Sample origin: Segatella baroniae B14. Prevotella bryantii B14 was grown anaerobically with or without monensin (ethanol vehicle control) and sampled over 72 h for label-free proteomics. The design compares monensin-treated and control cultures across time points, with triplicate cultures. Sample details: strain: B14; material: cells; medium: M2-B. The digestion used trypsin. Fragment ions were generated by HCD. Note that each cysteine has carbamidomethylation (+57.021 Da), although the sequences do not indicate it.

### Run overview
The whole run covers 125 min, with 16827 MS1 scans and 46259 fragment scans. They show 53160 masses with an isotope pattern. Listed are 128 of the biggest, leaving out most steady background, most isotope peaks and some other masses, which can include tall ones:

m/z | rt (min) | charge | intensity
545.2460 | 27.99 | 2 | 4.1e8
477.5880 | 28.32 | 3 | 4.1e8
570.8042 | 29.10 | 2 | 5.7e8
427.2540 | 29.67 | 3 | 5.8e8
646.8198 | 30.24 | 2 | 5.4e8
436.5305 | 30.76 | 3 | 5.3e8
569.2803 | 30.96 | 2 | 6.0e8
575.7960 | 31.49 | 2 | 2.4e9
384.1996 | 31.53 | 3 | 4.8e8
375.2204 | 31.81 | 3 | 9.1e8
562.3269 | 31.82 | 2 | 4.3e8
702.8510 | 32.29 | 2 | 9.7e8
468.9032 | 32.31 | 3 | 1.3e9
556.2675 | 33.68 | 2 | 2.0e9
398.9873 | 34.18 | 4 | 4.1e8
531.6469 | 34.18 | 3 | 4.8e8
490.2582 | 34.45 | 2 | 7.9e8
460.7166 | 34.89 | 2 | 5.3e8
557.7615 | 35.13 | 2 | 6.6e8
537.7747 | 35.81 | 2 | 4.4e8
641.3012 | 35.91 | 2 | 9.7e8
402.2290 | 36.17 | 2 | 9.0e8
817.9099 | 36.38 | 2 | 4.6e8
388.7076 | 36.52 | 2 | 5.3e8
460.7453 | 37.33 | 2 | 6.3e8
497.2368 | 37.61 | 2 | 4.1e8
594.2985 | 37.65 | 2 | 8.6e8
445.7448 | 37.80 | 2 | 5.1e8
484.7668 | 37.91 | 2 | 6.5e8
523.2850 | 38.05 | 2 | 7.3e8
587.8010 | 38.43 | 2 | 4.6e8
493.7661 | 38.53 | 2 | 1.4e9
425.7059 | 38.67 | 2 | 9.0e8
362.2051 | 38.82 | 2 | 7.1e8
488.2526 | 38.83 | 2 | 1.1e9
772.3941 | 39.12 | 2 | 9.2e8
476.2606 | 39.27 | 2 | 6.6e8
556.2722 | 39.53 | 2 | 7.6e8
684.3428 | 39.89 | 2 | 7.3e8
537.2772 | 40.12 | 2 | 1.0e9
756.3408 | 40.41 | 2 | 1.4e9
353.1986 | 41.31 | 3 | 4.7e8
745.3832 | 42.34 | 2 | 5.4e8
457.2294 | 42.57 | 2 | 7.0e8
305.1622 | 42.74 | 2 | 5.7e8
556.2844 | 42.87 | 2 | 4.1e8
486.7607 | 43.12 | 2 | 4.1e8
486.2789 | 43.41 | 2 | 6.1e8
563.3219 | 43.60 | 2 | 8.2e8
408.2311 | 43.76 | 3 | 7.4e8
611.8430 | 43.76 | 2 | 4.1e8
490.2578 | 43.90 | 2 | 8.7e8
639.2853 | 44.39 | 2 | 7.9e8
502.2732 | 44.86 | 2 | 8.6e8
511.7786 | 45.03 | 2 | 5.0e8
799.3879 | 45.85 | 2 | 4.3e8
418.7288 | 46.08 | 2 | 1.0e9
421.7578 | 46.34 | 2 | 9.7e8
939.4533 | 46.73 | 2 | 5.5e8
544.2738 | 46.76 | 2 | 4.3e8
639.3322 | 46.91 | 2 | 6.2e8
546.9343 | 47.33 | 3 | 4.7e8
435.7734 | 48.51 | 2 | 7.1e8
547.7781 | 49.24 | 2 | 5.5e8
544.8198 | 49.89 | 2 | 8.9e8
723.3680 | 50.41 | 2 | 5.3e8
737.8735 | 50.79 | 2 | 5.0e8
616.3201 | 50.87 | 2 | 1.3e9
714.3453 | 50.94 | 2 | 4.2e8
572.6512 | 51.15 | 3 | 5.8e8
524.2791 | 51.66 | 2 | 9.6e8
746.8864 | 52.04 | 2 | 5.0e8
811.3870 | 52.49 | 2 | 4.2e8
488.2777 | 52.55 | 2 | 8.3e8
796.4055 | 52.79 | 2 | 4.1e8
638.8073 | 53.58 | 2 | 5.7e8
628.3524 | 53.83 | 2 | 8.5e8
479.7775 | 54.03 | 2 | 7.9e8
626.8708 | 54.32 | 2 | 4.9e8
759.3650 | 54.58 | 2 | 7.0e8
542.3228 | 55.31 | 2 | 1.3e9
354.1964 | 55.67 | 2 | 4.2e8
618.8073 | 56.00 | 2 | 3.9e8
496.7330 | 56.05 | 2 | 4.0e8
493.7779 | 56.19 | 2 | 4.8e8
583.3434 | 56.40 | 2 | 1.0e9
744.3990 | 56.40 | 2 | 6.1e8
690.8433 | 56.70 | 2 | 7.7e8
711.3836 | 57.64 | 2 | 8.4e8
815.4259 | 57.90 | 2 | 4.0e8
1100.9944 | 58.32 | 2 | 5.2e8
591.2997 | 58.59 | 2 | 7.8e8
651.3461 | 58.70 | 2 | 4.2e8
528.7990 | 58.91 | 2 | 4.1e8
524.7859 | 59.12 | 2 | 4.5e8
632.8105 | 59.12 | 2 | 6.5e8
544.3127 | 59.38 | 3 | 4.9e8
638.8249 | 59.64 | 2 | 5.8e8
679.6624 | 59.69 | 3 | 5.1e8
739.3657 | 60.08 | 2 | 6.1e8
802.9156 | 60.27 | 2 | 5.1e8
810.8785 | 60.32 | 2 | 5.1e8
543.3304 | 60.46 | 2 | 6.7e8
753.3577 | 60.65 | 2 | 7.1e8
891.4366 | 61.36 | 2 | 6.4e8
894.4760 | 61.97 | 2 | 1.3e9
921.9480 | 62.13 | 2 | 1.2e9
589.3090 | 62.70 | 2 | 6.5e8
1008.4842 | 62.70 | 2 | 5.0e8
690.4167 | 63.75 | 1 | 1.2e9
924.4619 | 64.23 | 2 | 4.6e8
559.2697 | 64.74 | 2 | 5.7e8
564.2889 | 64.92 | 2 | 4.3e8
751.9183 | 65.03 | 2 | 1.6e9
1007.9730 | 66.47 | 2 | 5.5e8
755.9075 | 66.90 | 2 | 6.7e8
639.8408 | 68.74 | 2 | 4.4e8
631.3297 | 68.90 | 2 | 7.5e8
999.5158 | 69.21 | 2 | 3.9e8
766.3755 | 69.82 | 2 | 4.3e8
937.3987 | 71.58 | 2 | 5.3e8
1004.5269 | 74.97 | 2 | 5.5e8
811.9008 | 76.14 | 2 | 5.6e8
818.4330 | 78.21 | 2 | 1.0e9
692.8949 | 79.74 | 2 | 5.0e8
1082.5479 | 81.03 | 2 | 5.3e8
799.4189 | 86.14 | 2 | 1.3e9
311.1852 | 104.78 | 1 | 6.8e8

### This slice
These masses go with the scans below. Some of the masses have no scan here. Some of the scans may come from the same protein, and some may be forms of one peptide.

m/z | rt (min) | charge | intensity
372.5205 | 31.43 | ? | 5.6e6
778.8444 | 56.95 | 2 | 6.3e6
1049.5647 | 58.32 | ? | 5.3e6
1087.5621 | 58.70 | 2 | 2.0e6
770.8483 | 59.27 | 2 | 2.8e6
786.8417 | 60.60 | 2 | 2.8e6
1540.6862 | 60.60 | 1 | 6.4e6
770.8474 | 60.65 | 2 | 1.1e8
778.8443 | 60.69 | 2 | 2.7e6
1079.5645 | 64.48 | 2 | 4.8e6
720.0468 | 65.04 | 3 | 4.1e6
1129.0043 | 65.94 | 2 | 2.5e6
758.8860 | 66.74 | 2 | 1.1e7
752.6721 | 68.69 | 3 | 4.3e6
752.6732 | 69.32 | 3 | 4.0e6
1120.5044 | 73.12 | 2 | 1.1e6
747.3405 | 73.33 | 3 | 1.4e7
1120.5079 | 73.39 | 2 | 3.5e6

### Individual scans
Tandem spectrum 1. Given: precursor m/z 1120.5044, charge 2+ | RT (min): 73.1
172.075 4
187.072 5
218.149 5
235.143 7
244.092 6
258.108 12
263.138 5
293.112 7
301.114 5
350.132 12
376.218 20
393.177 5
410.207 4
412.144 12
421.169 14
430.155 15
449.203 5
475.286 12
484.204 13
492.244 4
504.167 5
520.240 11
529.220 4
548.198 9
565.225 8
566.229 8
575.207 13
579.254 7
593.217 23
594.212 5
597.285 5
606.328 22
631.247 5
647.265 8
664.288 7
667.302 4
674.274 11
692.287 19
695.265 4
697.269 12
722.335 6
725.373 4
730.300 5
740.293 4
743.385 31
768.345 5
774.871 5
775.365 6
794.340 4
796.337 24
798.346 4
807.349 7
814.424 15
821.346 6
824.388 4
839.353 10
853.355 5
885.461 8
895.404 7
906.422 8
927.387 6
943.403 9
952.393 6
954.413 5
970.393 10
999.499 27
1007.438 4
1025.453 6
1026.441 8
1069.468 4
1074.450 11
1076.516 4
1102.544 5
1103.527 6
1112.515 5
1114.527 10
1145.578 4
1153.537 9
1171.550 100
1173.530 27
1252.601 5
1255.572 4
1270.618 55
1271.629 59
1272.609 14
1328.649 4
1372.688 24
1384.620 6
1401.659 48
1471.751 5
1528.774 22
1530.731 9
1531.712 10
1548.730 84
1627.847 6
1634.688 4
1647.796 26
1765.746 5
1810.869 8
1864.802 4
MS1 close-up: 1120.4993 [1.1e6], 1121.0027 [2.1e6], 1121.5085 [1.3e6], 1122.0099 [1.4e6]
Best match: GDAGEYVFMVGDNAAHMVGTAK
Conf.: 0.99
Fragment annotation:
187.072 internal DA
218.149 y2
235.143 internal YV-CO
244.092 b3
258.108 internal AGE
263.138 internal YV
293.112 internal EY
301.114 b4
350.132 internal GEY
376.218 y4
410.207 internal YVF
412.144 b5-H2O
421.169 internal AGEY
430.155 b5
449.203 internal GEYV
475.286 y5
565.225 a6
575.207 b6-H2O
593.217 b6
606.328 y6
664.288 a7
674.274 b7-H2O
692.287 b7
725.373 y7-H2O
743.385 y7
774.871 y15++
814.424 y8
821.346 b8-H2O
839.353 b8
885.461 y9
952.393 b9-H2O
970.393 b9
999.499 y10
1069.468 b10
1114.527 y11
1153.537 y12-H2O
1171.550 y12
1252.601 y13-H2O
1270.618 y13
1271.629 y13 M+1
1384.620 y14-NH3
1401.659 y14
1530.731 y15-H2O
1531.712 y15-NH3
1548.730 y15
1634.688 b16
1647.796 y16
1765.746 b17
1810.869 y17
1864.802 b18

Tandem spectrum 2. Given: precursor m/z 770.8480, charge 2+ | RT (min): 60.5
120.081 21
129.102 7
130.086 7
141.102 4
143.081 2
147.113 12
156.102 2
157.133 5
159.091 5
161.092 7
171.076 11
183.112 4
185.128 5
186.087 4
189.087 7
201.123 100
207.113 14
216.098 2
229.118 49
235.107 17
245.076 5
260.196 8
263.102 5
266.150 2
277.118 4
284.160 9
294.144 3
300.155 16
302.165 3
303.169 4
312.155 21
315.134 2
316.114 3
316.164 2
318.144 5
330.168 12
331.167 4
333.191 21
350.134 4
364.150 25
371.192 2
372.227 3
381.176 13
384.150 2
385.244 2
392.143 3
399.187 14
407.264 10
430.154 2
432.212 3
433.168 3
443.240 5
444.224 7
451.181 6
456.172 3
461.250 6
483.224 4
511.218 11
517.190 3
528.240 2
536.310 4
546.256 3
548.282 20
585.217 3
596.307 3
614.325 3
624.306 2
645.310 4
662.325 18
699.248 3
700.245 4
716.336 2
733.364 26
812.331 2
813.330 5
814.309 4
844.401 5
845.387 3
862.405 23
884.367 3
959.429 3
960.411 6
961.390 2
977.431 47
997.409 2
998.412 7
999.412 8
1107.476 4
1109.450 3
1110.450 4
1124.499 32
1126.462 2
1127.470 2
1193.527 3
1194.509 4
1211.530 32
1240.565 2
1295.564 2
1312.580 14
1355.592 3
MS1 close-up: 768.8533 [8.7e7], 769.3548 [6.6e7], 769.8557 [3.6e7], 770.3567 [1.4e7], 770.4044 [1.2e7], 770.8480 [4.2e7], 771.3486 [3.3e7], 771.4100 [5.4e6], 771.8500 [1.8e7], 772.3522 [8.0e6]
Best match: DLTSFDEANSQWK
Conf.: 0.99
Fragment annotation:
120.081 imm F
129.102 y1-H2O
130.086 y1-NH3
147.113 y1
159.091 imm W
161.092 internal TS-CO
171.076 internal TS-H2O
186.087 internal AN
189.087 internal TS
201.123 a2
207.113 internal SF-CO
216.098 internal SQ
229.118 b2
235.107 internal SF
245.076 internal DE
263.102 internal FD
312.155 b3-H2O
316.114 internal DEA
316.164 y2-NH3
330.168 b3
333.191 y2
350.134 internal SFD
392.143 internal FDE
399.187 b4-H2O
430.154 internal DEAN
443.240 y3-H2O
444.224 y3-NH3
451.181 internal TSFD
461.250 y3
546.256 b5-H2O
548.282 y4
662.325 y5
716.336 y6-NH3
733.364 y6
844.401 y7-H2O
862.405 y7
959.429 y8-H2O
960.411 y8-NH3
977.431 y8
1107.476 y9-NH3
1124.499 y9
1193.527 y10-H2O
1194.509 y10-NH3
1211.530 y10
1312.580 y11

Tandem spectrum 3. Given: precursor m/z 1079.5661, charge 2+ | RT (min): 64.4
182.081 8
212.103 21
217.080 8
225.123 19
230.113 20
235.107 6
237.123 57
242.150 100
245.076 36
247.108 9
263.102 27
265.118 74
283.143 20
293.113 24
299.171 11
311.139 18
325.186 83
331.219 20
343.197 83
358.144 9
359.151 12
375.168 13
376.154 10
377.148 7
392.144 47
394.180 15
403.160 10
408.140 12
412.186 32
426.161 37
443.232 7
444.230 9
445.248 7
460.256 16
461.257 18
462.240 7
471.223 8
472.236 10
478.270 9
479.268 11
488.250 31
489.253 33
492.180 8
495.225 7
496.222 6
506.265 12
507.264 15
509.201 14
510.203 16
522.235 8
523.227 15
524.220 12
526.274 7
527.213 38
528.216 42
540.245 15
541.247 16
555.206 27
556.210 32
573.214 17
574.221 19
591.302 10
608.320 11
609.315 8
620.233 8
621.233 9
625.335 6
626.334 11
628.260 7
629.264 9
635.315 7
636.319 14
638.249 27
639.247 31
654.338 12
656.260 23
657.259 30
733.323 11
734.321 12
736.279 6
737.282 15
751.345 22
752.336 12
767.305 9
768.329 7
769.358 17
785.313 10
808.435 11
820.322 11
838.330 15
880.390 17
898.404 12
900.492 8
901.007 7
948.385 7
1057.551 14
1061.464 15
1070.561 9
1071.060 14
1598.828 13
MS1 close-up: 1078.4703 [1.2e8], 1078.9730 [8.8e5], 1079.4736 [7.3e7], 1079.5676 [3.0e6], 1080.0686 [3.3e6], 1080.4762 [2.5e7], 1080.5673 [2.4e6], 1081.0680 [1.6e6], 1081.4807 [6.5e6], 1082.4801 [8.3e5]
Best match: TQELAPGQSQILTMTIDRR
Conf.: 0.90
Fragment annotation:
212.103 b2-H2O
230.113 b2
331.219 y2
359.151 b3
472.236 b4
808.435 y14++
900.492 y16++
1070.561 p-H2O++
1071.060 p-NH3++
1598.828 y14-NH3

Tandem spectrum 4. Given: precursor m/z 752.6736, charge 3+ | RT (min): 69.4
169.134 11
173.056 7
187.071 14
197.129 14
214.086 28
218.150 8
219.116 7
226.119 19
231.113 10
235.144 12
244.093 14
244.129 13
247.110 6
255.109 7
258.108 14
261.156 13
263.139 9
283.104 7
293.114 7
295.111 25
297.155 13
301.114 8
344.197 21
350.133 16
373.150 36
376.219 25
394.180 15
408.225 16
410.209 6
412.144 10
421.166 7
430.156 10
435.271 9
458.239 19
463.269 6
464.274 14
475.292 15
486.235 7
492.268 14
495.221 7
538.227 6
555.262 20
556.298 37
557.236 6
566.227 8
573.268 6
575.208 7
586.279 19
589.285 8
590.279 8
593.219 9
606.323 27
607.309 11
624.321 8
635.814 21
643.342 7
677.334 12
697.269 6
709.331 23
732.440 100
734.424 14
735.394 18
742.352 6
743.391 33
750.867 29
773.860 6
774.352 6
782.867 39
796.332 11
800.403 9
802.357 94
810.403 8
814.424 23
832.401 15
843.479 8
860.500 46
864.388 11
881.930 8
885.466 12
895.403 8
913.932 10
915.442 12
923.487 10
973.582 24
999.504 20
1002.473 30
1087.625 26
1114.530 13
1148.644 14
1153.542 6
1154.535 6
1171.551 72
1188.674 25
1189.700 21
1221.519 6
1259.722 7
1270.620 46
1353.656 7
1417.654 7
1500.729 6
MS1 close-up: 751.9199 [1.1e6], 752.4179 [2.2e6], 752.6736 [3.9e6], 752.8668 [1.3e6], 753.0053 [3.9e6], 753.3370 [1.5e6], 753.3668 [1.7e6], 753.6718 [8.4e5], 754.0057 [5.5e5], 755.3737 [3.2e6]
Compared with scan 1, the neutral mass is about 16.00 Da heavier. Shared peaks include that scan's y6, y7, y8, y9, y10, y11, y12 and y13. Shifted by that mass, divided by the ion's charge: scan 1's y14 to 1417.654, y15++ to 782.867.
Best match: GDAGEYVFM[+15.9949]VGDNAAHMVGTAK
Conf.: 0.99
Fragment annotation:
173.056 b2
218.150 y2
244.093 b3
258.108 internal AGE
283.104 b4-H2O
301.114 b4
350.133 internal GEY
376.219 y4
394.180 internal VFM[+15.9949]
410.209 internal YVF
412.144 b5-H2O
430.156 b5
475.292 y5
575.208 b6-H2O
586.279 y12++
593.219 b6
606.323 y6
635.814 y13++
677.334 y14-CH4SO++
709.331 y14++
743.391 y7
750.867 y15-CH4SO++
773.860 y15-H2O++
774.352 y15-NH3++
782.867 y15++
800.403 y16-CH4SO++
814.424 y8
832.401 y16++
881.930 y17-CH4SO++
885.466 y9
913.932 y17++
999.504 y10
1114.530 y11
1153.542 y12-H2O
1154.535 y12-NH3
1171.551 y12
1270.620 y13
1353.656 y14-CH4SO
1417.654 y14
1500.729 y15-CH4SO
Probably co-isolated: AATATNLQPTVLFR, charge 2, m/z 751.92; its peaks: b3 244.129, y3 435.271, b7 643.342, y6 732.440, y7 860.500, y8 973.582, y9 1087.625, y10 1188.674

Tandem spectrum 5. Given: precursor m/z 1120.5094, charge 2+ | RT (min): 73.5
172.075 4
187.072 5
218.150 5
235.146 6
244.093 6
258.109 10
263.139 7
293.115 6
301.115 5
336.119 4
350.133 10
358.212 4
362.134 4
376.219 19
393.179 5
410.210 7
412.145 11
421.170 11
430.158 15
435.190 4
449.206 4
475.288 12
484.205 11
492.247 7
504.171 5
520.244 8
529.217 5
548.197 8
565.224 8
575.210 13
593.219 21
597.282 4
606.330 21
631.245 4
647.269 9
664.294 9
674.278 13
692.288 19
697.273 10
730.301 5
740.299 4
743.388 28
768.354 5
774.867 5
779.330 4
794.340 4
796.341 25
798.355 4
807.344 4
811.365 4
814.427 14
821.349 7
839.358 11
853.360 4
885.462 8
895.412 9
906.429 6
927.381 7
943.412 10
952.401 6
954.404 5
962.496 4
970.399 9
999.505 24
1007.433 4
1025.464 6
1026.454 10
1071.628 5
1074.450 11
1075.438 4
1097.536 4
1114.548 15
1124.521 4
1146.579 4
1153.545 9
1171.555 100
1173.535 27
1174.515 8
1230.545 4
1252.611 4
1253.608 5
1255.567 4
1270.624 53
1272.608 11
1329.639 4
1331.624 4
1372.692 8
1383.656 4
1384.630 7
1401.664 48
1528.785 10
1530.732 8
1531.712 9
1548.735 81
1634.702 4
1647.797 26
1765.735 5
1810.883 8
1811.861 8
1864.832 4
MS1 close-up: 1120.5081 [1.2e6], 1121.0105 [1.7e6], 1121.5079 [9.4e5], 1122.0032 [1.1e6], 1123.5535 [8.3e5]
Same precursor as scan 1 and at about the same time. Recurring here: scan 1's y9, y10, y12, y13, y14, y15, y15++ and y16.
Best match: GDAGEYVFMVGDNAAHMVGTAK
Conf.: 0.99
Fragment annotation:
187.072 internal DA
218.150 y2
235.146 internal YV-CO
244.093 b3
258.109 internal AGE
263.139 internal YV
293.115 internal EY
301.115 b4
350.133 internal GEY
358.212 y4-H2O
376.219 y4
410.210 internal YVF
412.145 b5-H2O
421.170 internal AGEY
430.158 b5
449.206 internal GEYV
475.288 y5
565.224 a6
575.210 b6-H2O
593.219 b6
606.330 y6
664.294 a7
674.278 b7-H2O
692.288 b7
743.388 y7
774.867 y15++
811.365 a8
814.427 y8
821.349 b8-H2O
839.358 b8
885.462 y9
970.399 b9
999.505 y10
1153.545 y12-H2O
1171.555 y12
1252.611 y13-H2O
1253.608 y13-H2O M+1
1270.624 y13
1383.656 y14-H2O
1384.630 y14-NH3
1401.664 y14
1530.732 y15-H2O
1531.712 y15-NH3
1548.735 y15
1634.702 b16
1647.797 y16
1765.735 b17

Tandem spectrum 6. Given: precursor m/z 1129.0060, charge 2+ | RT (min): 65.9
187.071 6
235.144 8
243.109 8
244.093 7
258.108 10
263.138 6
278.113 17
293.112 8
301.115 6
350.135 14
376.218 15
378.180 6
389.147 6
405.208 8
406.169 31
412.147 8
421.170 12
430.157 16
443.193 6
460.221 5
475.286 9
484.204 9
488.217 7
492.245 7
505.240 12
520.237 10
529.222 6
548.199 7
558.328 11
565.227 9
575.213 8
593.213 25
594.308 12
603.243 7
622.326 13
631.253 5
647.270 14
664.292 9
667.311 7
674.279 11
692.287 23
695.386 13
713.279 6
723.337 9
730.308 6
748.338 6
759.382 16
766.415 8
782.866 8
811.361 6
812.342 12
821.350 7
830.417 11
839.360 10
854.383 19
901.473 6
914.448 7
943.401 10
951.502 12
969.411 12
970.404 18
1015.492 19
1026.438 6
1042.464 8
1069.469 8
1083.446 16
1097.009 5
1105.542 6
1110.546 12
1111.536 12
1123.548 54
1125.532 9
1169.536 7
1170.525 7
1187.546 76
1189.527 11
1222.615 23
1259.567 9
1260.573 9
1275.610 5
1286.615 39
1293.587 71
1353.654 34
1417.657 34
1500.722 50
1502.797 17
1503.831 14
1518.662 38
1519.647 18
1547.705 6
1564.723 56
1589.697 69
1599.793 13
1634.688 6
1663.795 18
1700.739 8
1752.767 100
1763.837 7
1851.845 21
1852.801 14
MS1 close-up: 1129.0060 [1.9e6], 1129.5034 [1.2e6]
Best match: GDAGEYVFMVGDNAAHM[+15.9949]VGTAK selected as M+1
Conf.: 0.99
Fragment annotation:
244.093 b3
258.108 internal AGE
301.115 b4
350.135 internal GEY
376.218 y4
412.147 b5-H2O
421.170 internal AGEY
430.157 b5
475.286 y5
558.328 y6-CH4SO
565.227 a6
575.213 b6-H2O
593.213 b6
622.326 y6
664.292 a7
674.279 b7-H2O
692.287 b7
695.386 y7-CH4SO
759.382 y7
766.415 y8-CH4SO
782.866 y15++
811.361 a8
821.350 b8-H2O
830.417 y8
839.360 b8
951.502 y10-CH4SO
969.411 b19++
970.404 b9
1015.492 y10
1069.469 b10
1123.548 y12-CH4SO
1169.536 y12-H2O
1170.525 y12-NH3
1187.546 y12
1222.615 y13-CH4SO
1286.615 y13
1353.654 y14-CH4SO
1417.657 y14
1500.722 y15-CH4SO
1547.705 y15-NH3
1564.723 y15
1599.793 y16-CH4SO
1634.688 b16
1663.795 y16

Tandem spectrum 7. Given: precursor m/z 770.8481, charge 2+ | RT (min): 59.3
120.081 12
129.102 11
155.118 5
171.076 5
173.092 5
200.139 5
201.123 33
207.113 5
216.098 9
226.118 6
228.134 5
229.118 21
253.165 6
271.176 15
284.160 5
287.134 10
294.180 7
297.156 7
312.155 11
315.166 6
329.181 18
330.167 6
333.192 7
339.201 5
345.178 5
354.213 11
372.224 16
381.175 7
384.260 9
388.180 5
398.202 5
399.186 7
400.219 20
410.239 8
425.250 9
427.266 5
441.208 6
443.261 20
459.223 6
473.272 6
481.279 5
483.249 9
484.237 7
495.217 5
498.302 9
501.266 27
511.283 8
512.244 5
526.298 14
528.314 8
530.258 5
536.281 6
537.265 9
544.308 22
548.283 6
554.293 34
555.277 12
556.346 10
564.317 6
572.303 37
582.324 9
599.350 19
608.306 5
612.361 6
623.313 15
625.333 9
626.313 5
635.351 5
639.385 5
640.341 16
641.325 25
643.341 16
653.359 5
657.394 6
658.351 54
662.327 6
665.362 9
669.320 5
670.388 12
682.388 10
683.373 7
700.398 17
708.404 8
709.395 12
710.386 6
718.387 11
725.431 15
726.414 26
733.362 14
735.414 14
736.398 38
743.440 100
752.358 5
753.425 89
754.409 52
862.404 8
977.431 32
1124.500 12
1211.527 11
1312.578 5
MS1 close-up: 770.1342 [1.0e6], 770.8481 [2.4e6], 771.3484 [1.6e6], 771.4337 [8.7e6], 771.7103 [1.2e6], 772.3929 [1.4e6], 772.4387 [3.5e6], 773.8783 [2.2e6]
Same precursor as scan 2. The peaks in common include that scan's y4, y5, y6, y7, y8, y9, y10 and y11.
Best match: DLTSFDEANSQWK
Conf.: 0.90
Fragment annotation:
120.081 imm F
129.102 y1-H2O
201.123 a2
229.118 b2
312.155 b3-H2O
330.167 b3
333.192 y2
399.186 b4-H2O
548.283 y4
662.327 y5
733.362 y6
862.404 y7
977.431 y8
1124.500 y9
1211.527 y10
1312.578 y11

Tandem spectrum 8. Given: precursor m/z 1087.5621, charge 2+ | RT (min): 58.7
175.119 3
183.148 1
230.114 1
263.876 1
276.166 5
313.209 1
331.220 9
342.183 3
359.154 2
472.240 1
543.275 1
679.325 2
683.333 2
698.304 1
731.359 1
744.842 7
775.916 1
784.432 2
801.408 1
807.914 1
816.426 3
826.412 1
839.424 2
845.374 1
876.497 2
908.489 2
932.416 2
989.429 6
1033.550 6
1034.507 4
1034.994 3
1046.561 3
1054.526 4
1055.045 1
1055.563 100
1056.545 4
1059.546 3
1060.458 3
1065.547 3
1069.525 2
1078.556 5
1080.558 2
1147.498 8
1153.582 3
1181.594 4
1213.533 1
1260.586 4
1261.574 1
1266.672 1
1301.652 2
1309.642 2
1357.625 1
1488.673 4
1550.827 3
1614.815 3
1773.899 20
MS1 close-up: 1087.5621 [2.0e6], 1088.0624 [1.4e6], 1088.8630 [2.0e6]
Relative to scan 3, the neutral mass is about 15.99 Da heavier. Shared peaks include that scan's b2, b3, b4 and y2. Moved by the same mass, divided by the ion's charge: that scan's y14++ to 816.426, y16++ to 908.489.
Best match: TQELAPGQSQILTM[+15.9949]TIDRR
Conf.: 0.90
Fragment annotation:
175.119 y1
230.114 b2
313.209 y2-H2O
331.220 y2
359.154 b3
472.240 b4
543.275 b5
784.432 y14-CH4SO++
807.914 y14-NH3++
816.426 y14++
908.489 y16++
1055.563 p-CH4SO++
1078.556 p-H2O++
1153.582 b11
1266.672 b12
1614.815 y14-NH3

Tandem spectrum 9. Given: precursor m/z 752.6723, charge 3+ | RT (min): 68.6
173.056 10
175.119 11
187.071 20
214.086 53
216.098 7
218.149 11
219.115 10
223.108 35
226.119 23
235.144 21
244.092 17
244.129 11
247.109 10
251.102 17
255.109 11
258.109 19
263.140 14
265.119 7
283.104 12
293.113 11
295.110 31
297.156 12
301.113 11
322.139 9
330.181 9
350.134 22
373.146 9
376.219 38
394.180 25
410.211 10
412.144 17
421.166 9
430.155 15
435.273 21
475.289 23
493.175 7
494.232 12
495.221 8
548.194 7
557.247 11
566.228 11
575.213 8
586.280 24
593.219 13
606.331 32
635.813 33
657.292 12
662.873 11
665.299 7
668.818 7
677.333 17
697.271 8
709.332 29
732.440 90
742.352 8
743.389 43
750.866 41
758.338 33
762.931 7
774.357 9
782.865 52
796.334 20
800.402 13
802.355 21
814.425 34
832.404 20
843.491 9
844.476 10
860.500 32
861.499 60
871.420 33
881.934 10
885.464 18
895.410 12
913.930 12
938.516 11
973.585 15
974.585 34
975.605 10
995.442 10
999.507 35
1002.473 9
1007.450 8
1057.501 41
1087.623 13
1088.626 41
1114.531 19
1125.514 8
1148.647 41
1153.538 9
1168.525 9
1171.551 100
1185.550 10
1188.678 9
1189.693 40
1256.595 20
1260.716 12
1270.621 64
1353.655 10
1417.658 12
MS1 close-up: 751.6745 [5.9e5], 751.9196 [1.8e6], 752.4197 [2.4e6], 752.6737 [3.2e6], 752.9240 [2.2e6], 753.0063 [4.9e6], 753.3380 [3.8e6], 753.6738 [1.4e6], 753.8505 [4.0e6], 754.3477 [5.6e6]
The same precursor as scan 4. Shared peaks include scan 4's y12++, y13, y13++, y14, y14++, y15++, y16++ and y17++.
Best match: GDAGEYVFM[+15.9949]VGDNAAHMVGTAK
Conf.: 0.99
Fragment annotation:
173.056 b2
216.098 a3
218.149 y2
244.092 b3
258.109 internal AGE
283.104 b4-H2O
301.113 b4
350.134 internal GEY
376.219 y4
394.180 internal VFM[+15.9949]
412.144 b5-H2O
430.155 b5
475.289 y5
557.247 internal YVFM[+15.9949]
575.213 b6-H2O
586.280 y12++
593.219 b6
606.331 y6
635.813 y13++
677.333 y14-CH4SO++
709.332 y14++
743.389 y7
750.866 y15-CH4SO++
774.357 y15-NH3++
782.865 y15++
800.402 y16-CH4SO++
814.425 y8
832.404 y16++
881.934 y17-CH4SO++
885.464 y9
913.930 y17++
999.507 y10
1114.531 y11
1153.538 y12-H2O
1171.551 y12
1270.621 y13
1353.655 y14-CH4SO
1417.658 y14
Probably co-isolated: AATATNLQPTVLFR, charge 2, m/z 751.92; its peaks: y1 175.119, b3 244.129, y3 435.273, y6 732.440, y7 860.500, y8 973.585, y9 1087.623, y10 1188.678

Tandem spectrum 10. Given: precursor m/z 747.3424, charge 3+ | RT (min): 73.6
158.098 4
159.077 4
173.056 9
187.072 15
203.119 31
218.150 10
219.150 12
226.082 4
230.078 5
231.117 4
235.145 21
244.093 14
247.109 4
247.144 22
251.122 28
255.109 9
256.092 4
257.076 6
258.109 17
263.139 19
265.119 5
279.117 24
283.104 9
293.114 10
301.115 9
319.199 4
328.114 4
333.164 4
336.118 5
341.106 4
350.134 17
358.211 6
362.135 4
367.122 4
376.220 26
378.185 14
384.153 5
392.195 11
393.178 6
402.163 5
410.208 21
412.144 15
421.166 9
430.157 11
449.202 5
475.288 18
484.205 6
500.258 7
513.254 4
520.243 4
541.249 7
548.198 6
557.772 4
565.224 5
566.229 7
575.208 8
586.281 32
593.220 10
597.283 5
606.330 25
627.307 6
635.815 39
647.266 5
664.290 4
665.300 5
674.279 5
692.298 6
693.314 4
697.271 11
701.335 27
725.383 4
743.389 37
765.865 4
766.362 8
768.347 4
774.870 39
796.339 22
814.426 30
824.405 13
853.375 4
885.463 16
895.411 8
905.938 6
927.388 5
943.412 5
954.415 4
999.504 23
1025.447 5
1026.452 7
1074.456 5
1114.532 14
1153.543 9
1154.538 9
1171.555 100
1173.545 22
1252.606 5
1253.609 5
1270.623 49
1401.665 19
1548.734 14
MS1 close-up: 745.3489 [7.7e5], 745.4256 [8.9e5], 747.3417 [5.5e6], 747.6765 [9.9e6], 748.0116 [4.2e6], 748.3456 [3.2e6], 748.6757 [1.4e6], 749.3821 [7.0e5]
The same neutral mass as scan 5, at another charge and at about the same time. Recurring here: scan 5's y8, y9, y10, y12, y13, y14, y15 and y15++.
Best match: GDAGEYVFMVGDNAAHMVGTAK
Conf.: 0.99
Fragment annotation:
159.077 internal GT
173.056 b2
187.072 internal DA
218.150 y2
219.150 internal VF-CO
226.082 b3-H2O
230.078 internal DN
231.117 internal MV
235.145 internal YV-CO
244.093 b3
247.144 internal VF
251.122 internal FM-CO
258.109 internal AGE
263.139 internal YV
265.119 internal EY-CO
279.117 internal FM
283.104 b4-H2O
293.114 internal EY
301.115 b4
319.199 y3
350.134 internal GEY
358.211 y4-H2O
376.220 y4
378.185 internal VFM
402.163 a5
410.208 internal YVF
412.144 b5-H2O
430.157 b5
449.202 internal GEYV
475.288 y5
500.258 y10++
541.249 internal YVFM
557.772 y11++
565.224 a6
575.208 b6-H2O
586.281 y12++
593.220 b6
606.330 y6
627.307 y13-NH3++
635.815 y13++
674.279 b7-H2O
701.335 y14++
725.383 y7-H2O
743.389 y7
765.865 y15-H2O++
766.362 y15-NH3++
774.870 y15++
814.426 y8
824.405 y16++
885.463 y9
905.938 y17++
999.504 y10
1114.532 y11
1153.543 y12-H2O
1154.538 y12-NH3
1171.555 y12
1252.606 y13-H2O
1253.609 y13-H2O M+1
1270.623 y13
1401.665 y14
1548.734 y15

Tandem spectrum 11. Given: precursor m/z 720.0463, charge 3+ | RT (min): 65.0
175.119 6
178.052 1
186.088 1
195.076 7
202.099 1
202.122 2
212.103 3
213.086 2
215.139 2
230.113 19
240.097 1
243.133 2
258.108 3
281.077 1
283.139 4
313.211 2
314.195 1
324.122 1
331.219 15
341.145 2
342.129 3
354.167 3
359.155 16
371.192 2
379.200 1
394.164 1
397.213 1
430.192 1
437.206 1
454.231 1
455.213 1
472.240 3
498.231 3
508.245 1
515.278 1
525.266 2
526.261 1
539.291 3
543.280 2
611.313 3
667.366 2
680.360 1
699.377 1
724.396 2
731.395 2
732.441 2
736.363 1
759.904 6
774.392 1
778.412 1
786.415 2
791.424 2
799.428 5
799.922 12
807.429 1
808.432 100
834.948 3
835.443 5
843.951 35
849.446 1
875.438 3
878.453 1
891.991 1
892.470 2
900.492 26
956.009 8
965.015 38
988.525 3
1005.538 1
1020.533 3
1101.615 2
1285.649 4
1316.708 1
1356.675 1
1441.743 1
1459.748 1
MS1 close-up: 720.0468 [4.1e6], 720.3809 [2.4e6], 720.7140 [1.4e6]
The same neutral mass as scan 3, in a different charge state. Shared peaks include that scan's b2, b3, b4, y2, y14++ and y16++.
Best match: TQELAPGQSQILTMTIDRR
Conf.: 0.99
Fragment annotation:
175.119 y1
186.088 internal GQ
212.103 b2-H2O
213.086 b2-NH3
215.139 internal LT
230.113 b2
240.097 internal QE-H2O
243.133 internal EL
258.108 internal QE
283.139 internal PGQ
313.211 y2-H2O
314.195 y2-NH3
331.219 y2
341.145 b3-H2O
342.129 b3-NH3
359.155 b3
371.192 internal QEL
454.231 b4-H2O
455.213 b4-NH3
472.240 b4
498.231 internal PGQSQ
515.278 a5
525.266 b5-H2O
543.280 b5
611.313 internal PGQSQI
667.366 y11++
731.395 y12++
759.904 y13++
774.392 y6-NH3
791.424 y6
799.428 y14-H2O++
799.922 y14-NH3++
808.432 y14++
834.948 y15-H2O++
835.443 y15-NH3++
843.951 y15++
875.438 y7-NH3
892.470 y7
900.492 y16++
956.009 y17-H2O++
965.015 y17++
988.525 y8-NH3
1020.533 y18-NH3++
1101.615 y9-NH3
1316.708 y11-NH3

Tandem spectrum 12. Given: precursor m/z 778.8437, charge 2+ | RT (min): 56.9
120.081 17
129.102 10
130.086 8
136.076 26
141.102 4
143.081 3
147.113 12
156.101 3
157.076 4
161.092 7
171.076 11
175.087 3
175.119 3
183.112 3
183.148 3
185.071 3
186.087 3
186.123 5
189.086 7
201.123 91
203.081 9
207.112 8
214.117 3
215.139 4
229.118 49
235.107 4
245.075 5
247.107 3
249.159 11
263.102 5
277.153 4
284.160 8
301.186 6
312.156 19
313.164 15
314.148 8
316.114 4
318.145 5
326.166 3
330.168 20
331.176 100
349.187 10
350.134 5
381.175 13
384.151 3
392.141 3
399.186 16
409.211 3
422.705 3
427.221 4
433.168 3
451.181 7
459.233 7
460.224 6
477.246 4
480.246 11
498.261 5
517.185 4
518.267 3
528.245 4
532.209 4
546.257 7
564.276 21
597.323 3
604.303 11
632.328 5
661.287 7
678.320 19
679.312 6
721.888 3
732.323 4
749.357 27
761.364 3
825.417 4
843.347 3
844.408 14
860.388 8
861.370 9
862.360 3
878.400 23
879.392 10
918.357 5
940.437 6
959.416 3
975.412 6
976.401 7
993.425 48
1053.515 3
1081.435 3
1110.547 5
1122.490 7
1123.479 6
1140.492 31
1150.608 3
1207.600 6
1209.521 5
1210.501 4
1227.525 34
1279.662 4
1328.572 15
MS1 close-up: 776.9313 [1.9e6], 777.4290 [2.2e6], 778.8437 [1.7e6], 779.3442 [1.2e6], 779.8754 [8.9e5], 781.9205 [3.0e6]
Relative to scan 7, this peptide measures about 15.99 Da heavier. The peaks in common include that scan's b2 and b3. Moved by the same mass: that scan's y2 to 349.187, y5 to 678.320, y6 to 749.357, y7 to 878.400, y9 to 1140.492.
Best match: DLTSFDEANSQW[+15.9949]K
Conf.: 0.90
Fragment annotation:
120.081 imm F
129.102 y1-H2O
130.086 y1-NH3
147.113 y1
161.092 internal TS-CO
171.076 internal TS-H2O
186.087 internal AN
189.086 internal TS
201.123 a2
207.112 internal SF-CO
215.139 internal LT
229.118 b2
235.107 internal SF
245.075 internal DE
263.102 internal FD
312.156 b3-H2O
316.114 internal DEA
330.168 b3
331.176 y2-H2O
349.187 y2
350.134 internal SFD
399.186 b4-H2O
451.181 internal TSFD
459.233 y3-H2O
460.224 y3-NH3
477.246 y3
546.257 b5-H2O
661.287 b6-H2O
678.320 y5
732.323 y6-NH3
749.357 y6
860.388 y7-H2O
861.370 b8-H2O
878.400 y7
975.412 b9-H2O
1122.490 y9-H2O
1140.492 y9
1209.521 y10-H2O
1210.501 y10-NH3
1227.525 y10
1328.572 y11

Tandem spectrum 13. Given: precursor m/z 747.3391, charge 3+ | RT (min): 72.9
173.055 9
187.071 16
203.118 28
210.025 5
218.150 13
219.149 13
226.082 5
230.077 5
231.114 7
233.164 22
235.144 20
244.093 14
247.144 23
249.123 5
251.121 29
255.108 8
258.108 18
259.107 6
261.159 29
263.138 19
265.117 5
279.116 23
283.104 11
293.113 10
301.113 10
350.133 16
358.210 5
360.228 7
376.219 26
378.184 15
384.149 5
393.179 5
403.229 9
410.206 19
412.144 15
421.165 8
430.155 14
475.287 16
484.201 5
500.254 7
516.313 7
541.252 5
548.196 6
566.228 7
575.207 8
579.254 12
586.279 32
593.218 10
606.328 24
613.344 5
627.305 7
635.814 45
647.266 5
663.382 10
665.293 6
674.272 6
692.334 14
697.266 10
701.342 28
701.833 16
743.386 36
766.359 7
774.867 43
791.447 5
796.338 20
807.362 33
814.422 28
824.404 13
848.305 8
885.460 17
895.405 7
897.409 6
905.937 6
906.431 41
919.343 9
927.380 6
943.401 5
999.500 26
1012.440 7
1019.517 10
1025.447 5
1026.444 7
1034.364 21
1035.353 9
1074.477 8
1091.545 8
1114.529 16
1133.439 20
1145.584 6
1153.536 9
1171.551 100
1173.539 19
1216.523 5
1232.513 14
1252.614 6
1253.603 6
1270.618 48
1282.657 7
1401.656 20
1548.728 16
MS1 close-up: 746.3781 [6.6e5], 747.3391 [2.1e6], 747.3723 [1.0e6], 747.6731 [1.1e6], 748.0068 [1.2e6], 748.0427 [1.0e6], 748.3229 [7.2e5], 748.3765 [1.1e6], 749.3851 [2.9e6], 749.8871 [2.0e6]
The same neutral mass as scan 1, in a different charge state and at about the same time. Recurring here: that scan's y9, y10, y11, y12, y13, y14, y15 and y15++.
Best match: GDAGEYVFMVGDNAAHMVGTAK
Conf.: 0.99
Fragment annotation:
173.055 b2
187.071 internal DA
218.150 y2
219.149 internal VF-CO
226.082 b3-H2O
230.077 internal DN
231.114 internal MV
235.144 internal YV-CO
244.093 b3
247.144 internal VF
251.121 internal FM-CO
258.108 internal AGE
263.138 internal YV
265.117 internal EY-CO
279.116 internal FM
283.104 b4-H2O
293.113 internal EY
301.113 b4
350.133 internal GEY
358.210 y4-H2O
376.219 y4
378.184 internal VFM
410.206 internal YVF
412.144 b5-H2O
430.155 b5
475.287 y5
500.254 y10++
575.207 b6-H2O
586.279 y12++
593.218 b6
606.328 y6
627.305 y13-NH3++
635.814 y13++
674.272 b7-H2O
692.334 y14-H2O++
743.386 y7
766.359 y15-NH3++
774.867 y15++
814.422 y8
824.404 y16++
885.460 y9
905.937 y17++
999.500 y10
1114.529 y11
1153.536 y12-H2O
1171.551 y12
1252.614 y13-H2O
1253.603 y13-NH3
1270.618 y13
1401.656 y14
1548.728 y15

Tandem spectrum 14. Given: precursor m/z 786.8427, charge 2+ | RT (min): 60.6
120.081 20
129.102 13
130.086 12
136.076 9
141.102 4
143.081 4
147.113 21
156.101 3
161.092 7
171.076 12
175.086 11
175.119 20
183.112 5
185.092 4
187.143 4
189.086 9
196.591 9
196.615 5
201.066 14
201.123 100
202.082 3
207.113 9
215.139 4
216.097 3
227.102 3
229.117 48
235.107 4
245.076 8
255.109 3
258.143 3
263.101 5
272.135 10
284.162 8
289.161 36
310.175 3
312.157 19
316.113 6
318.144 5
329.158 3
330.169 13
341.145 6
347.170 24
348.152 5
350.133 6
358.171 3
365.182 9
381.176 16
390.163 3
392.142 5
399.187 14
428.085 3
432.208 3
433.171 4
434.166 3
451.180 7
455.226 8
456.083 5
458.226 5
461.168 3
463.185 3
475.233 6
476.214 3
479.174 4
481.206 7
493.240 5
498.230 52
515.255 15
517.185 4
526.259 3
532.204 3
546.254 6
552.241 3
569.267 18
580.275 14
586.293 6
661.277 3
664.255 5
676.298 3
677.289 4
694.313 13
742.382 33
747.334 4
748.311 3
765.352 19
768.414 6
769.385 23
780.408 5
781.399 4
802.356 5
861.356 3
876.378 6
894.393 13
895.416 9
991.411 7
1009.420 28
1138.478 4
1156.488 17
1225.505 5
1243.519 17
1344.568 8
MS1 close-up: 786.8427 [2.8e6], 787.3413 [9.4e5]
Relative to scan 7, this peptide measures about 31.99 Da heavier. Shared peaks include scan 7's b2 and b3. Shifted by that mass: that scan's y2 to 365.182, y4 to 580.275, y5 to 694.313, y6 to 765.352, y7 to 894.393.
Best match: DLTSFDEANSQW[+31.9898]K
Conf.: 0.90
Fragment annotation:
120.081 imm F
129.102 y1-H2O
130.086 y1-NH3
147.113 y1
161.092 internal TS-CO
171.076 internal TS-H2O
187.143 internal LT-CO
189.086 internal TS
201.123 a2
202.082 internal NS
207.113 internal SF-CO
215.139 internal LT
216.097 internal SQ
229.117 b2
235.107 internal SF
245.076 internal DE
263.101 internal FD
312.157 b3-H2O
316.113 internal DEA
330.169 b3
347.170 y2-H2O
348.152 y2-NH3
350.133 internal SFD
365.182 y2
392.142 internal FDE
399.187 b4-H2O
434.166 internal SQW[+31.9898]
451.180 internal TSFD
463.185 internal FDEA
476.214 y3-NH3
479.174 internal SFDE
493.240 y3
546.254 b5-H2O
580.275 y4
661.277 b6-H2O
676.298 y5-H2O
677.289 y5-NH3
694.313 y5
747.334 y6-H2O
765.352 y6
861.356 b8-H2O
876.378 y7-H2O
894.393 y7
991.411 y8-H2O
1009.420 y8
1138.478 y9-H2O
1156.488 y9
1225.505 y10-H2O
1243.519 y10
1344.568 y11

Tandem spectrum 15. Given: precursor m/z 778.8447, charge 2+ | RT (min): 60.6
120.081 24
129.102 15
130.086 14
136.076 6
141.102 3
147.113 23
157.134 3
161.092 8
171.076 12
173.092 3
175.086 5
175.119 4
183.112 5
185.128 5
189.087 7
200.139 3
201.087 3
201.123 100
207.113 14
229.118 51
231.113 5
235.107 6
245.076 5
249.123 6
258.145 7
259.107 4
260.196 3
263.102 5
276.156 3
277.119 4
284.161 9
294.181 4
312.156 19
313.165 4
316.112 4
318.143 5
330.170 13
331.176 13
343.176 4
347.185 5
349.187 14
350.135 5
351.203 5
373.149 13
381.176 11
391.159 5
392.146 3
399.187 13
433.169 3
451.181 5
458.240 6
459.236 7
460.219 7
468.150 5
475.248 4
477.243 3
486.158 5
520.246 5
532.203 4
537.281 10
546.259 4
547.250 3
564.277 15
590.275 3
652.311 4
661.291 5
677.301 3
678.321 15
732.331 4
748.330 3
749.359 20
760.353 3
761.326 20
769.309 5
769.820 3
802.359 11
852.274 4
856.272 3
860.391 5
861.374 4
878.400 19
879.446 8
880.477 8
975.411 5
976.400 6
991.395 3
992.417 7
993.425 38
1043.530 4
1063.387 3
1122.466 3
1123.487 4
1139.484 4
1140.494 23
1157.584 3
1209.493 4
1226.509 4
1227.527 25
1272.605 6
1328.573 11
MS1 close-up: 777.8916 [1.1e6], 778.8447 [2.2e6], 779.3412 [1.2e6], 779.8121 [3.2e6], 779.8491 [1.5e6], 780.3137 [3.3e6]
The same precursor as scan 12, but 4 min later. The peaks in common include scan 12's y2, y3, y5, y6, y7, y9, y10 and y11.
Best match: DLTSFDEANSQW[+15.9949]K
Conf.: 0.90
Fragment annotation:
120.081 imm F
129.102 y1-H2O
130.086 y1-NH3
147.113 y1
161.092 internal TS-CO
171.076 internal TS-H2O
173.092 internal EA-CO
189.087 internal TS
201.087 internal EA
201.123 a2
207.113 internal SF-CO
229.118 b2
235.107 internal SF
245.076 internal DE
263.102 internal FD
312.156 b3-H2O
316.112 internal DEA
331.176 y2-H2O
349.187 y2
350.135 internal SFD
392.146 internal FDE
399.187 b4-H2O
451.181 internal TSFD
459.236 y3-H2O
460.219 y3-NH3
477.243 y3
546.259 b5-H2O
547.250 y4-NH3
678.321 y5
732.331 y6-NH3
749.359 y6
860.391 y7-H2O
878.400 y7
975.411 b9-H2O
993.425 b9
1140.494 y9
1227.527 y10
1328.573 y11

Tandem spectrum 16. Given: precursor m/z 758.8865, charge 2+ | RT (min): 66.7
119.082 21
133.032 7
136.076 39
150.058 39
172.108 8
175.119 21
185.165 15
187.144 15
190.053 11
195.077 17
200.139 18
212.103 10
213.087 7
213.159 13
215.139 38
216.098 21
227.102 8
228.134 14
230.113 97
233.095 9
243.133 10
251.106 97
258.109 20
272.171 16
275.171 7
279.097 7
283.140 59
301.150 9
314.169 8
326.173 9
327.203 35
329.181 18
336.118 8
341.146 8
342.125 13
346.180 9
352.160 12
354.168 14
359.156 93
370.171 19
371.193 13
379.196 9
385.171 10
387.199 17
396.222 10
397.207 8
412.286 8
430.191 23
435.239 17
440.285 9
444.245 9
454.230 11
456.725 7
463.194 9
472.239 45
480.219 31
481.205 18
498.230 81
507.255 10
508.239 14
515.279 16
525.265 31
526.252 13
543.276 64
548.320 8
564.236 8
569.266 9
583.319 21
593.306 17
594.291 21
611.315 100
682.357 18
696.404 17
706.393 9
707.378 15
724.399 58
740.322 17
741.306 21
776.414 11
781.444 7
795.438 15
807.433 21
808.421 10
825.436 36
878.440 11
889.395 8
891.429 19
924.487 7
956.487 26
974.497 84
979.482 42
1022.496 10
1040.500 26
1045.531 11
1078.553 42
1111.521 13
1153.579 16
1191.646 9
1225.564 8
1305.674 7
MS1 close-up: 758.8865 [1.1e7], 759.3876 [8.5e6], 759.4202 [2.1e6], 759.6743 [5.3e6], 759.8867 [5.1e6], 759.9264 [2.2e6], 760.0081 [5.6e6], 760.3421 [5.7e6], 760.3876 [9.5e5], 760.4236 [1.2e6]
Compared with scan 11, this peptide measures about 641.36 Da lighter. The peaks in common include that scan's b2, b3, b4 and b5. Moved by the same mass: that scan's y7 to 251.106 (y2 here).
Best match: TQELAPGQSQILTM
Conf.: 0.99
Fragment annotation:
150.058 y1
212.103 b2-H2O
213.087 b2-NH3
230.113 b2
233.095 y2-H2O
251.106 y2
283.140 internal PGQ
314.169 internal ELA
329.181 internal SQI
341.146 b3-H2O
342.125 b3-NH3
346.180 y3-H2O
359.156 b3
370.171 internal PGQS
371.193 internal QEL
444.245 a4
454.230 b4-H2O
472.239 b4
498.230 internal PGQSQ
515.279 a5
525.265 b5-H2O
526.252 b5-NH3
543.276 b5
611.315 internal PGQSQI
956.487 y9-H2O
974.497 y9
1022.496 b10-H2O
1040.500 b10
1045.531 y10
1153.579 b11

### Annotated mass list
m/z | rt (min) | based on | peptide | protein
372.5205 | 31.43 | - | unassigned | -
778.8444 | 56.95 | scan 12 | DLTSFDEANSQW[+15.9949]K | Exo-1,4-beta glucosidase (D8DY03)
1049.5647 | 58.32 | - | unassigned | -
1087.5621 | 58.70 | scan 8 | TQELAPGQSQILTM[+15.9949]TIDRR | Exo-1,4-beta glucosidase (D8DY03)
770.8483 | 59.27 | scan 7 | DLTSFDEANSQWK | Exo-1,4-beta glucosidase (D8DY03)
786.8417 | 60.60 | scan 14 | DLTSFDEANSQW[+31.9898]K | Exo-1,4-beta glucosidase (D8DY03)
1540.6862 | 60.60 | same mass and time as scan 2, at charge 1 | DLTSFDEANSQWK | Exo-1,4-beta glucosidase (D8DY03)
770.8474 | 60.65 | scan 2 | DLTSFDEANSQWK | Exo-1,4-beta glucosidase (D8DY03)
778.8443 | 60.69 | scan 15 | DLTSFDEANSQW[+15.9949]K | Exo-1,4-beta glucosidase (D8DY03)
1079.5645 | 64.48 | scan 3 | TQELAPGQSQILTMTIDRR | Exo-1,4-beta glucosidase (D8DY03)
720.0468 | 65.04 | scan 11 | TQELAPGQSQILTMTIDRR | Exo-1,4-beta glucosidase (D8DY03)
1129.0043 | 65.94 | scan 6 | GDAGEYVFMVGDNAAHM[+15.9949]VGTAK selected as M+1 | Exo-1,4-beta glucosidase (D8DY03)
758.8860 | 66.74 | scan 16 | TQELAPGQSQILTM | Exo-1,4-beta glucosidase (D8DY03)
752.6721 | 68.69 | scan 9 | GDAGEYVFM[+15.9949]VGDNAAHMVGTAK | Exo-1,4-beta glucosidase (D8DY03)
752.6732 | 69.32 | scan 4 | GDAGEYVFM[+15.9949]VGDNAAHMVGTAK | Exo-1,4-beta glucosidase (D8DY03)
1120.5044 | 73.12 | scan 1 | GDAGEYVFMVGDNAAHMVGTAK | Exo-1,4-beta glucosidase (D8DY03)
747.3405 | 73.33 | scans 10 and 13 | GDAGEYVFMVGDNAAHMVGTAK | Exo-1,4-beta glucosidase (D8DY03)
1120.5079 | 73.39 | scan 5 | GDAGEYVFMVGDNAAHMVGTAK | Exo-1,4-beta glucosidase (D8DY03)

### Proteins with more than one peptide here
- Scans 1, 2, 3, 4, 5, 6, 7, 8, 9, 10, 11, 12, 13, 14, 15 and 16: 4 peptides of Exo-1,4-beta glucosidase (PBR_0352, D8DY03, Segatella baroniae). These scans cover residues 705-758 of its 785 residues.